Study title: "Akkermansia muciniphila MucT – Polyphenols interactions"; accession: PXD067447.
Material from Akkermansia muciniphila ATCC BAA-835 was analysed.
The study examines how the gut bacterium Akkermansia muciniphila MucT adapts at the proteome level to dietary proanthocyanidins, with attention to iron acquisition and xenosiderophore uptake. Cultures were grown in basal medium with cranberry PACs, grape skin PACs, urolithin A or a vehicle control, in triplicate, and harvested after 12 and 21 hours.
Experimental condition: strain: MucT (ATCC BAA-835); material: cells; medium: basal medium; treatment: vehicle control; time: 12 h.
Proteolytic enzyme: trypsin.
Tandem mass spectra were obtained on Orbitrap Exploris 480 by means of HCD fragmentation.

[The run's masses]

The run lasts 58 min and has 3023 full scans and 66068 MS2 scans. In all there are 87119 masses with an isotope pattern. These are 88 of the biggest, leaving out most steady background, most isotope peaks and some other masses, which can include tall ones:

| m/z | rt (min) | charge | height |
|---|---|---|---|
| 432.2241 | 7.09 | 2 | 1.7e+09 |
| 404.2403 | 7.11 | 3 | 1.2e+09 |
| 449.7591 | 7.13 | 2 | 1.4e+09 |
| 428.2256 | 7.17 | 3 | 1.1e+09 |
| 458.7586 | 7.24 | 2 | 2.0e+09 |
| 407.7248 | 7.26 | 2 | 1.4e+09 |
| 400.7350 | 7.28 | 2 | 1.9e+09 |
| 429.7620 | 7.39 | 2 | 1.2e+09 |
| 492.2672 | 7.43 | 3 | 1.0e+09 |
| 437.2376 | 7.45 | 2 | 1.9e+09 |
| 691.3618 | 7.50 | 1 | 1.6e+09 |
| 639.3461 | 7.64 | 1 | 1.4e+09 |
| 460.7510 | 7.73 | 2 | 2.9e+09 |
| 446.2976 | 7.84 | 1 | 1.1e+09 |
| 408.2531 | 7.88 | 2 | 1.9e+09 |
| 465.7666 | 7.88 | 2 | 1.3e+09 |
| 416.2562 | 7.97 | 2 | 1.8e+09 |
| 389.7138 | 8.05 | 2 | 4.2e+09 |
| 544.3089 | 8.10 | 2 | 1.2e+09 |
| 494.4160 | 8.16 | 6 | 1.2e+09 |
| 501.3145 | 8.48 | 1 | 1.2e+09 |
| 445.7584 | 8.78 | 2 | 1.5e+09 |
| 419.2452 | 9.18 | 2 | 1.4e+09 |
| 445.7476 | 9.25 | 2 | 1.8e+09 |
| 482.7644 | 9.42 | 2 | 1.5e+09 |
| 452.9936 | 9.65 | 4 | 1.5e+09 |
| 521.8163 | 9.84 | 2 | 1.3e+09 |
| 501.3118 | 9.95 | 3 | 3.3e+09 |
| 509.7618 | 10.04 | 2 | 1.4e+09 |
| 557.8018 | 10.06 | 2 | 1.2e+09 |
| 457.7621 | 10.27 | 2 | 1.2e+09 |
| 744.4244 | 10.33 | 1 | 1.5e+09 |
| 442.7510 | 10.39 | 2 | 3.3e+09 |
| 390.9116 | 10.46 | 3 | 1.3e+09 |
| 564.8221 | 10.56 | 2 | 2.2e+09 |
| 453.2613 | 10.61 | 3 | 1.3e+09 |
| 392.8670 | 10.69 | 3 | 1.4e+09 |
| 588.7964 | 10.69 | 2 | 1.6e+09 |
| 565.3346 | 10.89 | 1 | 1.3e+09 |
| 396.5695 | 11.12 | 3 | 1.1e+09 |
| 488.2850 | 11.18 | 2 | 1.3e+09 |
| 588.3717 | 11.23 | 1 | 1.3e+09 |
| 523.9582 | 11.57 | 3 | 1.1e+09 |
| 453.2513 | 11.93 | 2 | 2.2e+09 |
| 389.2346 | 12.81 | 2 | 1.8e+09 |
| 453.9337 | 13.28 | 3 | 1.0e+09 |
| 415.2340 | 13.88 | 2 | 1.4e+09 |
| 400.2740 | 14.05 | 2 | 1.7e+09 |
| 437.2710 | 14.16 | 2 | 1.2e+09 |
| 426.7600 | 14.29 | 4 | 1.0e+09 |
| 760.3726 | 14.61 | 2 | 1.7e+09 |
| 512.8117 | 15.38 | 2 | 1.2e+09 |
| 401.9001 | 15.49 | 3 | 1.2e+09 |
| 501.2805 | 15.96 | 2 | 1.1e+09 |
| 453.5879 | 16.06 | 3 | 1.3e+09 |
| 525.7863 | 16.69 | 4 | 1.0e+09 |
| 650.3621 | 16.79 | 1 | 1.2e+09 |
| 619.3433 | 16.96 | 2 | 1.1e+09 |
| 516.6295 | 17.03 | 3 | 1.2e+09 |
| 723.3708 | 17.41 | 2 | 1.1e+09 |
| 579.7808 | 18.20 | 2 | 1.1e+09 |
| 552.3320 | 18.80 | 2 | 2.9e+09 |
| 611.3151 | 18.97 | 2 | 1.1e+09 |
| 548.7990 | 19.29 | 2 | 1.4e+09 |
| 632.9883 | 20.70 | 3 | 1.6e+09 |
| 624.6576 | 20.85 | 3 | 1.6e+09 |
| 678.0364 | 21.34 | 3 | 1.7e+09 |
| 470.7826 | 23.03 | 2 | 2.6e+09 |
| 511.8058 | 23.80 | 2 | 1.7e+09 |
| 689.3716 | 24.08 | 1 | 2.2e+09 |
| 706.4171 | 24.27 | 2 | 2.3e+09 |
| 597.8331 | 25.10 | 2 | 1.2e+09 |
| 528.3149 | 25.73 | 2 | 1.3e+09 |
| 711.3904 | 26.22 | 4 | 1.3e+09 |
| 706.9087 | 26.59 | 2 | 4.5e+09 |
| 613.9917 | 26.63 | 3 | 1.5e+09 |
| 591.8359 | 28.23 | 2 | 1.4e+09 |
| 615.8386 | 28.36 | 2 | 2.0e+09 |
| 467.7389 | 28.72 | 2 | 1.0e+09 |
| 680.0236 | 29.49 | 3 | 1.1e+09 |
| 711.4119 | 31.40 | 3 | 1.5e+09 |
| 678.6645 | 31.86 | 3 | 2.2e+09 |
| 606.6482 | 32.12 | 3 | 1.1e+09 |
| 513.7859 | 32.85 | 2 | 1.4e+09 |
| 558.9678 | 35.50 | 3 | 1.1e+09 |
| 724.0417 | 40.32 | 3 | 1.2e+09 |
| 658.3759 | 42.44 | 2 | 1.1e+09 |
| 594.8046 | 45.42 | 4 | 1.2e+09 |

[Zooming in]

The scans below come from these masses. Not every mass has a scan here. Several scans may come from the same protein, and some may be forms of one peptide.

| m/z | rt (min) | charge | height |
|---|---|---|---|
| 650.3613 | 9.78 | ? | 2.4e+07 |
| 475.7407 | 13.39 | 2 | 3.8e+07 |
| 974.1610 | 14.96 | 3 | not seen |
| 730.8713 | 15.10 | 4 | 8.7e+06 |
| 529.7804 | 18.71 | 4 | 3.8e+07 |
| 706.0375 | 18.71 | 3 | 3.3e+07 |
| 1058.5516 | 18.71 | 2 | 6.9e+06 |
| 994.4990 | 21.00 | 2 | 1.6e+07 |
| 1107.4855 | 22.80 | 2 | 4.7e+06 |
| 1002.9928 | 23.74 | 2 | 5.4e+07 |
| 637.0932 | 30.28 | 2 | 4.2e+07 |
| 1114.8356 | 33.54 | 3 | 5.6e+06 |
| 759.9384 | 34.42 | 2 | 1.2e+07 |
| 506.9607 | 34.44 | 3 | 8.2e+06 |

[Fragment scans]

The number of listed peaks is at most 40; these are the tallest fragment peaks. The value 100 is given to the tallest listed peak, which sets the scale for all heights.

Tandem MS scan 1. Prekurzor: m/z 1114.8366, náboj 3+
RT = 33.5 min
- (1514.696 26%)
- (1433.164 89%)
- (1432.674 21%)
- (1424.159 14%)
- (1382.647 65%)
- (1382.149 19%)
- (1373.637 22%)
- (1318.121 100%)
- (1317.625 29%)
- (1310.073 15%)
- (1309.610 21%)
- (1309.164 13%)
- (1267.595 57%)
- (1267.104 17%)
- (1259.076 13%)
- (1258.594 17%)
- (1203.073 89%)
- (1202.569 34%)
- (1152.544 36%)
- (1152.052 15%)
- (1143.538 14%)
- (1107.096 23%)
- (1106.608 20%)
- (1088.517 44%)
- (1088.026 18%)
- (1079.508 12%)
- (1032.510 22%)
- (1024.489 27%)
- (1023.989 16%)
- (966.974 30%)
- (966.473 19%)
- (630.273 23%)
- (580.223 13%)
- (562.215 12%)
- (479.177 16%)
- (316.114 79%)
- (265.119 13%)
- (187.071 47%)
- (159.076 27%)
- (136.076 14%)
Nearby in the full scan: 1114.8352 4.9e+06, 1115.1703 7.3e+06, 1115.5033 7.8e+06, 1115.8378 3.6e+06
Peptide call: DAEYTETETQQDNCQAVIRDFRVPPSSDQ (0.90)
Protein: Lipoprotein (Amuc_0356, B2UMY9)
Assigned peaks:
- (1514.696 26%) = none
- (1433.164 89%) = none
- (1432.674 21%) = y25 2+
- (1424.159 14%) = y25-NH3 2+
- (1382.647 65%) = none
- (1382.149 19%) = y24 2+
- (1373.637 22%) = y24-NH3 2+
- (1318.121 100%) = none
- (1317.625 29%) = y23 2+
- (1310.073 15%) = none
- (1309.610 21%) = none
- (1309.164 13%) = none
- (1267.595 57%) = none
- (1267.104 17%) = y22 2+
- (1259.076 13%) = none
- (1258.594 17%) = y22-NH3 2+
- (1203.073 89%) = y21 2+ 13C
- (1202.569 34%) = y21 2+
- (1152.544 36%) = y20 2+ 13C
- (1152.052 15%) = y20 2+
- (1143.538 14%) = y20-NH3 2+
- (1107.096 23%) = none
- (1106.608 20%) = none
- (1088.517 44%) = none
- (1088.026 18%) = y19 2+
- (1079.508 12%) = y19-NH3 2+
- (1032.510 22%) = y9
- (1024.489 27%) = y18 2+ 13C
- (1023.989 16%) = y18 2+
- (966.974 30%) = y17 2+ 13C
- (966.473 19%) = y17 2+
- (630.273 23%) = y6
- (580.223 13%) = b5
- (562.215 12%) = b5-H2O
- (479.177 16%) = b4
- (316.114 79%) = b3
- (265.119 13%) = YT internal
- (187.071 47%) = b2
- (159.076 27%) = a2
- (136.076 14%) = imm Y

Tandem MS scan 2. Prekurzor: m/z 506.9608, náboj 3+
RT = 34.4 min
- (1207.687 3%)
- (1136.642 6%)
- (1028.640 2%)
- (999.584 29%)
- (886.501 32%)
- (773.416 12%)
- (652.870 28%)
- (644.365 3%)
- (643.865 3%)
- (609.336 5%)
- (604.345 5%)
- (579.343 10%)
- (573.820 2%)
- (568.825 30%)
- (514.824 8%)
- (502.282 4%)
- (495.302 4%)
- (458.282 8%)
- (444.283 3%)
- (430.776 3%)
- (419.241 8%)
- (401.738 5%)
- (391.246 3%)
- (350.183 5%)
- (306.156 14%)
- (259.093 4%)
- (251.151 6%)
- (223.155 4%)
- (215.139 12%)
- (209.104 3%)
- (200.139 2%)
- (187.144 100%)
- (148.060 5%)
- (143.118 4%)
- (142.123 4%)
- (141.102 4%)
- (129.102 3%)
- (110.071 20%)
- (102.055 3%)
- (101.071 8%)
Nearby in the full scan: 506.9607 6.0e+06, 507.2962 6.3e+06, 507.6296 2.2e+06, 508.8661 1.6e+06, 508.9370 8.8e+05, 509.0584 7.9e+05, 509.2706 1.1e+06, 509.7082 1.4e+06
Peptide call: TIPAHLINRLLEE (0.99)
Protein: biotin--[biotin carboxyl-carrier protein] ligase (Amuc_0205, B2UMA0)
Assigned peaks:
- (1207.687 3%) = y10
- (1136.642 6%) = y9
- (1028.640 2%) = none
- (999.584 29%) = y8
- (886.501 32%) = y7
- (773.416 12%) = y6
- (652.870 28%) = y11 2+
- (644.365 3%) = y11-H2O 2+ 13C
- (643.865 3%) = y11-H2O 2+
- (609.336 5%) = none
- (604.345 5%) = y10 2+
- (579.343 10%) = none
- (573.820 2%) = none
- (568.825 30%) = y9 2+
- (514.824 8%) = none
- (502.282 4%) = b5-H2O
- (495.302 4%) = none
- (458.282 8%) = none
- (444.283 3%) = none
- (430.776 3%) = none
- (419.241 8%) = IPAH internal
- (401.738 5%) = none
- (391.246 3%) = none
- (350.183 5%) = none
- (306.156 14%) = PAH internal
- (259.093 4%) = y2-H2O
- (251.151 6%) = HL internal
- (223.155 4%) = HL-CO internal
- (215.139 12%) = b2
- (209.104 3%) = AH internal
- (200.139 2%) = none
- (187.144 100%) = a2
- (148.060 5%) = y1
- (143.118 4%) = none
- (142.123 4%) = none
- (141.102 4%) = none
- (129.102 3%) = none
- (110.071 20%) = imm H
- (102.055 3%) = imm E
- (101.071 8%) = none

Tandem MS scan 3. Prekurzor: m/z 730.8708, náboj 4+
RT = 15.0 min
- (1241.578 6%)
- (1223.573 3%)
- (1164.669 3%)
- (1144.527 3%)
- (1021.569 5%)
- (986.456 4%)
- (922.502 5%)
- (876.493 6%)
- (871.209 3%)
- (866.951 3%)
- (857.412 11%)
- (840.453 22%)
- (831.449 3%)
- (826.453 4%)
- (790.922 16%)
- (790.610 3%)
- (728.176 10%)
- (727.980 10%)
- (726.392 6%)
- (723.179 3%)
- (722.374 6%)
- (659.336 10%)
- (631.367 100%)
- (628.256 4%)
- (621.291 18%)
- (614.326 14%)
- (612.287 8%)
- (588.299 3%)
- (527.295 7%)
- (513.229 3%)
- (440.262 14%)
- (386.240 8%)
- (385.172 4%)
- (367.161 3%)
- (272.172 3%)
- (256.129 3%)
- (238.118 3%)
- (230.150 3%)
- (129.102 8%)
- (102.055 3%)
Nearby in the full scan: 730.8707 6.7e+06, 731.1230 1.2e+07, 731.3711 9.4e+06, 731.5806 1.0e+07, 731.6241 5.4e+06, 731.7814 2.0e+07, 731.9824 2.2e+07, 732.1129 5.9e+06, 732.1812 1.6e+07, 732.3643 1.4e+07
Peptide call: TKSAAEAPVKPQTAAEVPGTEQDSSPAPR (0.99)
Protein: Transcription termination factor Rho (rho, B2UQ10)
Assigned peaks:
- (1241.578 6%) = y12
- (1223.573 3%) = y12-H2O
- (1164.669 3%) = none
- (1144.527 3%) = y11
- (1021.569 5%) = none
- (986.456 4%) = y9
- (922.502 5%) = none
- (876.493 6%) = none
- (871.209 3%) = none
- (866.951 3%) = none
- (857.412 11%) = y8
- (840.453 22%) = b17 2+
- (831.449 3%) = b17-H2O 2+
- (826.453 4%) = none
- (790.922 16%) = b16 2+
- (790.610 3%) = none
- (728.176 10%) = none
- (727.980 10%) = none
- (726.392 6%) = b15 2+
- (723.179 3%) = none
- (722.374 6%) = y21 3+
- (659.336 10%) = b7
- (631.367 100%) = none
- (628.256 4%) = PGTEQD internal
- (621.291 18%) = y12 2+
- (614.326 14%) = y6
- (612.287 8%) = y12-H2O 2+
- (588.299 3%) = b6
- (527.295 7%) = y5
- (513.229 3%) = PGTEQ internal
- (440.262 14%) = y4
- (386.240 8%) = none
- (385.172 4%) = PGTE internal
- (367.161 3%) = none
- (272.172 3%) = y2
- (256.129 3%) = PGT internal
- (238.118 3%) = PGT-H2O internal
- (230.150 3%) = b2
- (129.102 8%) = none
- (102.055 3%) = imm E

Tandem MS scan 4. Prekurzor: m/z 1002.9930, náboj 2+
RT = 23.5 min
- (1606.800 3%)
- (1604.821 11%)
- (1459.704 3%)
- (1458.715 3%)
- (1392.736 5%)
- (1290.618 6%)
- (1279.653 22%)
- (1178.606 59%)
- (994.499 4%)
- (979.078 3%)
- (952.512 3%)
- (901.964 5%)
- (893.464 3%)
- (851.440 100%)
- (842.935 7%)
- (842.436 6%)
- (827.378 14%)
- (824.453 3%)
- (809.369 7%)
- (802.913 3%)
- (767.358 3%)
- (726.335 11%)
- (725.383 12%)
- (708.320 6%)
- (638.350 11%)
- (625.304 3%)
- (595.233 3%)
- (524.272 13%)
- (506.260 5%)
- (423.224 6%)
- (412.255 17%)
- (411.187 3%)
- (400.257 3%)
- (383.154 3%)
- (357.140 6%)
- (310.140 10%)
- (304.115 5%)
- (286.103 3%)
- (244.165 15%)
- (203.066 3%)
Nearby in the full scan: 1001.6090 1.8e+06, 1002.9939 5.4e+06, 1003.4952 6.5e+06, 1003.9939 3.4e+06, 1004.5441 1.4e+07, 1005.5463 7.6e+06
Peptide call: SDTPPDLTPEQVSPEPAPK (0.99)
Protein: Transcription termination factor Rho (rho, B2UQ10)
Assigned peaks:
- (1606.800 3%) = none
- (1604.821 11%) = y15
- (1459.704 3%) = none
- (1458.715 3%) = none
- (1392.736 5%) = y13
- (1290.618 6%) = none
- (1279.653 22%) = y12
- (1178.606 59%) = y11
- (994.499 4%) = none
- (979.078 3%) = none
- (952.512 3%) = y9
- (901.964 5%) = y17 2+
- (893.464 3%) = none
- (851.440 100%) = y16 2+
- (842.935 7%) = y16-H2O 2+ 13C
- (842.436 6%) = y16-H2O 2+
- (827.378 14%) = b8
- (824.453 3%) = y8
- (809.369 7%) = b8-H2O
- (802.913 3%) = y15 2+
- (767.358 3%) = none
- (726.335 11%) = b7
- (725.383 12%) = y7
- (708.320 6%) = b7-H2O
- (638.350 11%) = y6
- (625.304 3%) = none
- (595.233 3%) = b6-H2O
- (524.272 13%) = y5-NH3
- (506.260 5%) = none
- (423.224 6%) = PPDL internal
- (412.255 17%) = y4
- (411.187 3%) = DTPP internal
- (400.257 3%) = none
- (383.154 3%) = b4-H2O
- (357.140 6%) = none
- (310.140 10%) = PPD internal
- (304.115 5%) = b3
- (286.103 3%) = b3-H2O
- (244.165 15%) = y2
- (203.066 3%) = b2

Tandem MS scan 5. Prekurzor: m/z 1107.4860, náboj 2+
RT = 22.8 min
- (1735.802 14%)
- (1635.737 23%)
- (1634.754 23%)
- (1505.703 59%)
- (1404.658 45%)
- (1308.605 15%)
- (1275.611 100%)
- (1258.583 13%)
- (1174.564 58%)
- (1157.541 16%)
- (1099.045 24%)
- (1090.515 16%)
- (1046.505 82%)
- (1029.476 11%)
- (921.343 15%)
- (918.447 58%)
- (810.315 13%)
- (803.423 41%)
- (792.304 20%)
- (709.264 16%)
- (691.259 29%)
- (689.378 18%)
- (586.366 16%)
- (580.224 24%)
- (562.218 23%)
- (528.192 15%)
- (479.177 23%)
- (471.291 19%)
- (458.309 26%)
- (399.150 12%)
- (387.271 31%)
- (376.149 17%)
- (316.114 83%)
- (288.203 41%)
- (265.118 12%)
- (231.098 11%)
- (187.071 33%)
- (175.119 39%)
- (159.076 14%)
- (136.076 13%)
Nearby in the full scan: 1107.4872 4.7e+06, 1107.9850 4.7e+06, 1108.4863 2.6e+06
Against scan 1, the neutral mass is about 1128.53 Da lighter. Shared peaks include scan 1's b2, b3, b4 and b5.
Peptide call: DAEYTETETQQDNCQAVIR (0.99)
Protein: Lipoprotein (Amuc_0356, B2UMY9)
Assigned peaks:
- (1735.802 14%) = y15
- (1635.737 23%) = none
- (1634.754 23%) = y14
- (1505.703 59%) = y13
- (1404.658 45%) = y12
- (1308.605 15%) = none
- (1275.611 100%) = y11
- (1258.583 13%) = y11-NH3
- (1174.564 58%) = y10
- (1157.541 16%) = y10-NH3
- (1099.045 24%) = none
- (1090.515 16%) = none
- (1046.505 82%) = y9
- (1029.476 11%) = y9-NH3
- (921.343 15%) = b8-H2O
- (918.447 58%) = y8
- (810.315 13%) = b7
- (803.423 41%) = y7
- (792.304 20%) = b7-H2O
- (709.264 16%) = b6
- (691.259 29%) = b6-H2O
- (689.378 18%) = y6
- (586.366 16%) = y5
- (580.224 24%) = b5
- (562.218 23%) = b5-H2O
- (528.192 15%) = none
- (479.177 23%) = b4
- (471.291 19%) = none
- (458.309 26%) = y4
- (399.150 12%) = none
- (387.271 31%) = y3
- (376.149 17%) = none
- (316.114 83%) = b3
- (288.203 41%) = y2
- (265.118 12%) = YT internal
- (231.098 11%) = TE internal
- (187.071 33%) = b2
- (175.119 39%) = y1
- (159.076 14%) = a2
- (136.076 13%) = imm Y

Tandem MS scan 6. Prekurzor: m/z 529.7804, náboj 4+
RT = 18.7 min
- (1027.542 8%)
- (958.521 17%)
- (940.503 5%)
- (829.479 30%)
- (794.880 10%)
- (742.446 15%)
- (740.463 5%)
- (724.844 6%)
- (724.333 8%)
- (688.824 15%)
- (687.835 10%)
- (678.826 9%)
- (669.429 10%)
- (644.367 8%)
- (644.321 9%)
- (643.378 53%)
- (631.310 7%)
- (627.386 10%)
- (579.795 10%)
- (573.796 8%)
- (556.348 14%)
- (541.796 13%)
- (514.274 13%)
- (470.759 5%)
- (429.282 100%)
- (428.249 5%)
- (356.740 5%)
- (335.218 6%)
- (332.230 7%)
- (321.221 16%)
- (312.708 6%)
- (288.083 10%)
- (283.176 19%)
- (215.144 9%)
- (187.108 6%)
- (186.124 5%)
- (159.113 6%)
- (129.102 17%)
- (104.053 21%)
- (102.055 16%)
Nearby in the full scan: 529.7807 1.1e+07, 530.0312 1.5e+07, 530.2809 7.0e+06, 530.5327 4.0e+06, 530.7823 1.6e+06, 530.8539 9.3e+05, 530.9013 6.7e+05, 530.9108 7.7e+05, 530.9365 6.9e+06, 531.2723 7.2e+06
Peptide call: KKVAELADDGMESVDVPGKK (0.99)
Protein: Transcription termination factor Rho (rho, B2UQ10)
Assigned peaks:
- (1027.542 8%) = b10
- (958.521 17%) = y9
- (940.503 5%) = y9-H2O
- (829.479 30%) = y8
- (794.880 10%) = b15 2+
- (742.446 15%) = y7
- (740.463 5%) = b7
- (724.844 6%) = none
- (724.333 8%) = none
- (688.824 15%) = y13 2+
- (687.835 10%) = b13 2+
- (678.826 9%) = b13-H2O 2+
- (669.429 10%) = b6
- (644.367 8%) = none
- (644.321 9%) = b12 2+
- (643.378 53%) = y6
- (631.310 7%) = y12 2+
- (627.386 10%) = none
- (579.795 10%) = b11 2+
- (573.796 8%) = y11 2+
- (556.348 14%) = b5
- (541.796 13%) = none
- (514.274 13%) = b10 2+
- (470.759 5%) = y9-H2O 2+
- (429.282 100%) = y4
- (428.249 5%) = b8 2+
- (356.740 5%) = none
- (335.218 6%) = b6 2+
- (332.230 7%) = y3
- (321.221 16%) = none
- (312.708 6%) = none
- (288.083 10%) = DDG internal
- (283.176 19%) = PGK internal
- (215.144 9%) = y4 2+
- (187.108 6%) = SV internal
- (186.124 5%) = GK internal
- (159.113 6%) = SV-CO internal
- (129.102 17%) = b2 2+
- (104.053 21%) = imm M
- (102.055 16%) = imm E

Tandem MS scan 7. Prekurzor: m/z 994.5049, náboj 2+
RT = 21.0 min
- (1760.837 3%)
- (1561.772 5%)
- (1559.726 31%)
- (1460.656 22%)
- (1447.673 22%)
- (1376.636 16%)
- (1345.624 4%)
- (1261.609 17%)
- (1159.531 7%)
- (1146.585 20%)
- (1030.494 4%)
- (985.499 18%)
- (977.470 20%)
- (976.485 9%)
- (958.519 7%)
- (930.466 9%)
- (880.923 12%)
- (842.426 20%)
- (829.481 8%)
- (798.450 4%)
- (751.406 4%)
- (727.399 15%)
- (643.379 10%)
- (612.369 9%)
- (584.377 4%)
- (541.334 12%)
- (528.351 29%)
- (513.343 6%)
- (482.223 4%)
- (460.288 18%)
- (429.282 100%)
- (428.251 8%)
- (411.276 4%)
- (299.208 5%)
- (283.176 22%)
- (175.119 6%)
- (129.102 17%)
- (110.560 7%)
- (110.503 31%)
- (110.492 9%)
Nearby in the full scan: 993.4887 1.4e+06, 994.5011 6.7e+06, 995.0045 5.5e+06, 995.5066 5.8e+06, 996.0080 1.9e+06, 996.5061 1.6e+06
Compared with scan 6, the neutral mass is about 128.10 Da lighter. The peaks in common include that scan's y4, y6, y8 and y9. Shifted by that mass: that scan's b5 to 428.251 (b4 here), b6 to 541.334 (b5 here), b7 to 612.369 (b6 here).
Peptide call: KVAELADDGMESVDVPGKK (0.99)
Protein: Transcription termination factor Rho (rho, B2UQ10)
Assigned peaks:
- (1760.837 3%) = y17
- (1561.772 5%) = none
- (1559.726 31%) = b15
- (1460.656 22%) = b14
- (1447.673 22%) = y14
- (1376.636 16%) = y13
- (1345.624 4%) = b13
- (1261.609 17%) = y12
- (1159.531 7%) = b11
- (1146.585 20%) = y11
- (1030.494 4%) = b10
- (985.499 18%) = precursor-H2O 2+
- (977.470 20%) = none
- (976.485 9%) = none
- (958.519 7%) = y9
- (930.466 9%) = none
- (880.923 12%) = y17 2+
- (842.426 20%) = b8
- (829.481 8%) = y8
- (798.450 4%) = none
- (751.406 4%) = none
- (727.399 15%) = b7
- (643.379 10%) = y6
- (612.369 9%) = b6
- (584.377 4%) = a6
- (541.334 12%) = b5
- (528.351 29%) = y5
- (513.343 6%) = a5
- (482.223 4%) = none
- (460.288 18%) = none
- (429.282 100%) = y4
- (428.251 8%) = b4
- (411.276 4%) = none
- (299.208 5%) = b3
- (283.176 22%) = PGK internal
- (175.119 6%) = none
- (129.102 17%) = y1-H2O
- (110.560 7%) = none
- (110.503 31%) = none
- (110.492 9%) = none

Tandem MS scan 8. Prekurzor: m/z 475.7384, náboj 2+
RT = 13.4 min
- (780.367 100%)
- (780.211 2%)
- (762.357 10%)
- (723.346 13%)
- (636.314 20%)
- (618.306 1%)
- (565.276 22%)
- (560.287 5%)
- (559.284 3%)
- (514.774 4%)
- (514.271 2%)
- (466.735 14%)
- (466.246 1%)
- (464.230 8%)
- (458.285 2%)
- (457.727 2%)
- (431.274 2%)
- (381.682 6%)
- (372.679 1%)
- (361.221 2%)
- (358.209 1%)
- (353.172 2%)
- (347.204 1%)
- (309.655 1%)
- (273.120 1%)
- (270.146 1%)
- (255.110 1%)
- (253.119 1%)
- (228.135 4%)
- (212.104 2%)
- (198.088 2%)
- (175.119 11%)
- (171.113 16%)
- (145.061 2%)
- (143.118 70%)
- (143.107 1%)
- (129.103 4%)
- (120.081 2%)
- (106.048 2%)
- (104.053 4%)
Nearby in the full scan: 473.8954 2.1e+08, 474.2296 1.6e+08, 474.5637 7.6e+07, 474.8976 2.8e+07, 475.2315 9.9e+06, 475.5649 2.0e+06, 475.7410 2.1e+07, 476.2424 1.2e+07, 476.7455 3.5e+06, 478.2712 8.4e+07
Peptide call: GIGSATCSVR (0.80) or GLGSATCSVR (0.10)
Protein: Lipoprotein (Amuc_0356, B2UMY9)
Assigned peaks for the first candidate:
- (780.367 100%) = y8
- (780.211 2%) = none
- (762.357 10%) = y8-H2O
- (723.346 13%) = y7
- (636.314 20%) = y6
- (618.306 1%) = y6-H2O
- (565.276 22%) = y5
- (560.287 5%) = none
- (559.284 3%) = none
- (514.774 4%) = none
- (514.271 2%) = none
- (466.735 14%) = precursor-H2O 2+
- (466.246 1%) = none
- (464.230 8%) = y4
- (458.285 2%) = none
- (457.727 2%) = none
- (431.274 2%) = none
- (381.682 6%) = y8-H2O 2+
- (372.679 1%) = none
- (361.221 2%) = y3
- (358.209 1%) = none
- (353.172 2%) = y7-H2O 2+
- (347.204 1%) = none
- (309.655 1%) = y6-H2O 2+
- (273.120 1%) = none
- (270.146 1%) = none
- (255.110 1%) = none
- (253.119 1%) = none
- (228.135 4%) = b3
- (212.104 2%) = none
- (198.088 2%) = none
- (175.119 11%) = y1
- (171.113 16%) = b2
- (145.061 2%) = GS internal
- (143.118 70%) = a2
- (143.107 1%) = none
- (129.103 4%) = none
- (120.081 2%) = none
- (106.048 2%) = none
- (104.053 4%) = none

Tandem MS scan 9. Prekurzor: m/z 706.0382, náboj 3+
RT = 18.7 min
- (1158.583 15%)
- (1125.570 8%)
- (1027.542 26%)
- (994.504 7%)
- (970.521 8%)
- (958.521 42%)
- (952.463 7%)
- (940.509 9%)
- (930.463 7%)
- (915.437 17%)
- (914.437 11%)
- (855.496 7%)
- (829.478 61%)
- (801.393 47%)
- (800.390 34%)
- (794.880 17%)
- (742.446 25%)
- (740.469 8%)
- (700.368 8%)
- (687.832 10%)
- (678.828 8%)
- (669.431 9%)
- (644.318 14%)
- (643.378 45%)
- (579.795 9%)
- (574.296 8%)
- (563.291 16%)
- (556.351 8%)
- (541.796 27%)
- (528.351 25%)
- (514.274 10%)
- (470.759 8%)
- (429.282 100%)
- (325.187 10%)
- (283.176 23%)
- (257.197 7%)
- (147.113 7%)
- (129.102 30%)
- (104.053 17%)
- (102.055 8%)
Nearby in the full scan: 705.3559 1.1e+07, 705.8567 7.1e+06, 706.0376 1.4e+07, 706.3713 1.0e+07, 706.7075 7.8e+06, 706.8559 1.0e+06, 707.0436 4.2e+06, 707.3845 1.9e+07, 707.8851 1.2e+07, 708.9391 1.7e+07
The same neutral mass as scan 6, at another charge and at about the same time. Recurring here: scan 6's b12 2+, b13 2+, b15 2+, y4, y6, y7, y8 and y9.
Peptide call: KKVAELADDGMESVDVPGKK (0.99)
Protein: Transcription termination factor Rho (rho, B2UQ10)
Assigned peaks:
- (1158.583 15%) = b11
- (1125.570 8%) = none
- (1027.542 26%) = b10
- (994.504 7%) = y19 2+
- (970.521 8%) = b9
- (958.521 42%) = y9
- (952.463 7%) = none
- (940.509 9%) = y9-H2O
- (930.463 7%) = y18 2+
- (915.437 17%) = none
- (914.437 11%) = none
- (855.496 7%) = b8
- (829.478 61%) = y8
- (801.393 47%) = none
- (800.390 34%) = none
- (794.880 17%) = b15 2+
- (742.446 25%) = y7
- (740.469 8%) = b7
- (700.368 8%) = precursor-NH3 3+
- (687.832 10%) = b13 2+
- (678.828 8%) = b13-H2O 2+
- (669.431 9%) = b6
- (644.318 14%) = b12 2+
- (643.378 45%) = y6
- (579.795 9%) = b11 2+
- (574.296 8%) = none
- (563.291 16%) = none
- (556.351 8%) = b5
- (541.796 27%) = none
- (528.351 25%) = y5
- (514.274 10%) = b10 2+
- (470.759 8%) = y9-H2O 2+
- (429.282 100%) = y4
- (325.187 10%) = none
- (283.176 23%) = PGK internal
- (257.197 7%) = b2
- (147.113 7%) = y1
- (129.102 30%) = b2 2+
- (104.053 17%) = imm M
- (102.055 8%) = imm E

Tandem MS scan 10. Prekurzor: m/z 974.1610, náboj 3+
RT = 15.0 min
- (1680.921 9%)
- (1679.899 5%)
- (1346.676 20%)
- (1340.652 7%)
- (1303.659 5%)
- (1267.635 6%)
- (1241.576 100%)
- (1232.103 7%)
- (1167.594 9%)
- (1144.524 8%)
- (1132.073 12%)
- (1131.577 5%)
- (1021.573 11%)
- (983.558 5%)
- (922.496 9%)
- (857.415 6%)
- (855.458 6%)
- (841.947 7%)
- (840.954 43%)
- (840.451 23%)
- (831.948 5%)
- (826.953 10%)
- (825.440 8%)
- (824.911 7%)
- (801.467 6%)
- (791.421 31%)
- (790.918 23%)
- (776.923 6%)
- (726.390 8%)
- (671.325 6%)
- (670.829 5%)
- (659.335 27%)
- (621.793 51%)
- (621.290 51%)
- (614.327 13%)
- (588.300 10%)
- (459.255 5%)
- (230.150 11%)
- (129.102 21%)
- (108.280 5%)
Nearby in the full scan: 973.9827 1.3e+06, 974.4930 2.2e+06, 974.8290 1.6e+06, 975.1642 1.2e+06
Same neutral mass as scan 3, in a different charge state and at about the same time. The peaks in common include scan 3's b15 2+, b16 2+, b17 2+, y6, y8, y11, y12 and y12 2+.
Peptide call: TKSAAEAPVKPQTAAEVPGTEQDSSPAPR (0.90)
Protein: Transcription termination factor Rho (rho, B2UQ10)
Assigned peaks:
- (1680.921 9%) = none
- (1679.899 5%) = b17
- (1346.676 20%) = none
- (1340.652 7%) = y13
- (1303.659 5%) = none
- (1267.635 6%) = none
- (1241.576 100%) = y12
- (1232.103 7%) = b25-H2O 2+
- (1167.594 9%) = none
- (1144.524 8%) = y11
- (1132.073 12%) = y22 2+ 13C
- (1131.577 5%) = y22 2+
- (1021.573 11%) = none
- (983.558 5%) = b10
- (922.496 9%) = none
- (857.415 6%) = y8
- (855.458 6%) = b9
- (841.947 7%) = none
- (840.954 43%) = b17 2+ 13C
- (840.451 23%) = b17 2+
- (831.948 5%) = b17-NH3 2+
- (826.953 10%) = none
- (825.440 8%) = none
- (824.911 7%) = none
- (801.467 6%) = none
- (791.421 31%) = b16 2+ 13C
- (790.918 23%) = b16 2+
- (776.923 6%) = none
- (726.390 8%) = b15 2+
- (671.325 6%) = y13 2+ 13C
- (670.829 5%) = y13 2+
- (659.335 27%) = b7
- (621.793 51%) = y12 2+ 13C
- (621.290 51%) = y12 2+
- (614.327 13%) = y6
- (588.300 10%) = b6
- (459.255 5%) = b5
- (230.150 11%) = b2
- (129.102 21%) = none
- (108.280 5%) = none

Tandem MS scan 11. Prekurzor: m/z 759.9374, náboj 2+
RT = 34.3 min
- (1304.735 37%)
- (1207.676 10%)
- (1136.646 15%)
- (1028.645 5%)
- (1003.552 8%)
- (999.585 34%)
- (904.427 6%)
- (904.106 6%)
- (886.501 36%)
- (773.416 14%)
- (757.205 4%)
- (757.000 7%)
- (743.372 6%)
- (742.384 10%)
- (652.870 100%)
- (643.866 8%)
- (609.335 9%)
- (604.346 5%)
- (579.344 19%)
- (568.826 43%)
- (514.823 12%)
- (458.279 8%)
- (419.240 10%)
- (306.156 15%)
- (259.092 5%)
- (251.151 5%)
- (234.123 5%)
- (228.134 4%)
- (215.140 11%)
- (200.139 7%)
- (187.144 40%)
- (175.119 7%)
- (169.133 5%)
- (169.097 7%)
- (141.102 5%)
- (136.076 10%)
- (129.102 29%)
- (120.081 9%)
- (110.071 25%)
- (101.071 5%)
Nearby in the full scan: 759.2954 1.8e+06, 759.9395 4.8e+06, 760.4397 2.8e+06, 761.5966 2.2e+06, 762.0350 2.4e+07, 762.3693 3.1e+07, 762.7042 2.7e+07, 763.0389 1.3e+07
Same neutral mass as scan 2, in a different charge state and at about the same time. Recurring here: that scan's y6, y7, y8, y9, y9 2+, y10, y10 2+ and y11 2+.
Peptide call: TIPAHLINRLLEE (0.99)
Protein: biotin--[biotin carboxyl-carrier protein] ligase (Amuc_0205, B2UMA0)
Assigned peaks:
- (1304.735 37%) = y11
- (1207.676 10%) = y10
- (1136.646 15%) = y9
- (1028.645 5%) = none
- (1003.552 8%) = none
- (999.585 34%) = y8
- (904.427 6%) = none
- (904.106 6%) = none
- (886.501 36%) = y7
- (773.416 14%) = y6
- (757.205 4%) = none
- (757.000 7%) = none
- (743.372 6%) = none
- (742.384 10%) = none
- (652.870 100%) = y11 2+
- (643.866 8%) = y11-H2O 2+
- (609.335 9%) = none
- (604.346 5%) = y10 2+
- (579.344 19%) = none
- (568.826 43%) = y9 2+
- (514.823 12%) = none
- (458.279 8%) = none
- (419.240 10%) = IPAH internal
- (306.156 15%) = PAH internal
- (259.092 5%) = y2-H2O
- (251.151 5%) = HL internal
- (234.123 5%) = none
- (228.134 4%) = IN internal
- (215.140 11%) = b2
- (200.139 7%) = IN-CO internal
- (187.144 40%) = a2
- (175.119 7%) = none
- (169.133 5%) = none
- (169.097 7%) = PA internal
- (141.102 5%) = PA-CO internal
- (136.076 10%) = none
- (129.102 29%) = none
- (120.081 9%) = none
- (110.071 25%) = imm H
- (101.071 5%) = none

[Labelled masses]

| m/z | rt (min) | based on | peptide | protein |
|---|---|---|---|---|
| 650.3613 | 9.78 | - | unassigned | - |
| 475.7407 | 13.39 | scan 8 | GIGSATCSVR (I or L uncertain) | Lipoprotein (B2UMY9) |
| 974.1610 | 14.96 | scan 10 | TKSAAEAPVKPQTAAEVPGTEQDSSPAPR | rho |
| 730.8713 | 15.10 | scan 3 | TKSAAEAPVKPQTAAEVPGTEQDSSPAPR | rho |
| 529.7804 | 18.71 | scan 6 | KKVAELADDGMESVDVPGKK | rho |
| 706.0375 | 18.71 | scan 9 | KKVAELADDGMESVDVPGKK | rho |
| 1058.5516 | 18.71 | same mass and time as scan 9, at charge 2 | KKVAELADDGMESVDVPGKK | rho |
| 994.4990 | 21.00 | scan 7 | KVAELADDGMESVDVPGKK | rho |
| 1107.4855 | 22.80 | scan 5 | DAEYTETETQQDNCQAVIR | Lipoprotein (B2UMY9) |
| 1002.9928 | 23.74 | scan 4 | SDTPPDLTPEQVSPEPAPK | rho |
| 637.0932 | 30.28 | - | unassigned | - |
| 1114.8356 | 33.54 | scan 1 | DAEYTETETQQDNCQAVIRDFRVPPSSDQ | Lipoprotein (B2UMY9) |
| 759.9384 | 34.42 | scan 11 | TIPAHLINRLLEE | biotin--[biotin carboxyl-carrier protein] ligase (B2UMA0) |
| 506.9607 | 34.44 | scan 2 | TIPAHLINRLLEE | biotin--[biotin carboxyl-carrier protein] ligase (B2UMA0) |

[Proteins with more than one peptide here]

- Scans 1, 5 and 8: 3 peptides of Lipoprotein (Amuc_0356, B2UMY9). These scans cover residues 122-160 of its 160 residues.
- Scans 3, 4, 6, 7, 9 and 10: 4 peptides of Transcription termination factor Rho (rho, B2UQ10). These scans cover residues 2-20, 27-55 and 61-80 of its 659 residues.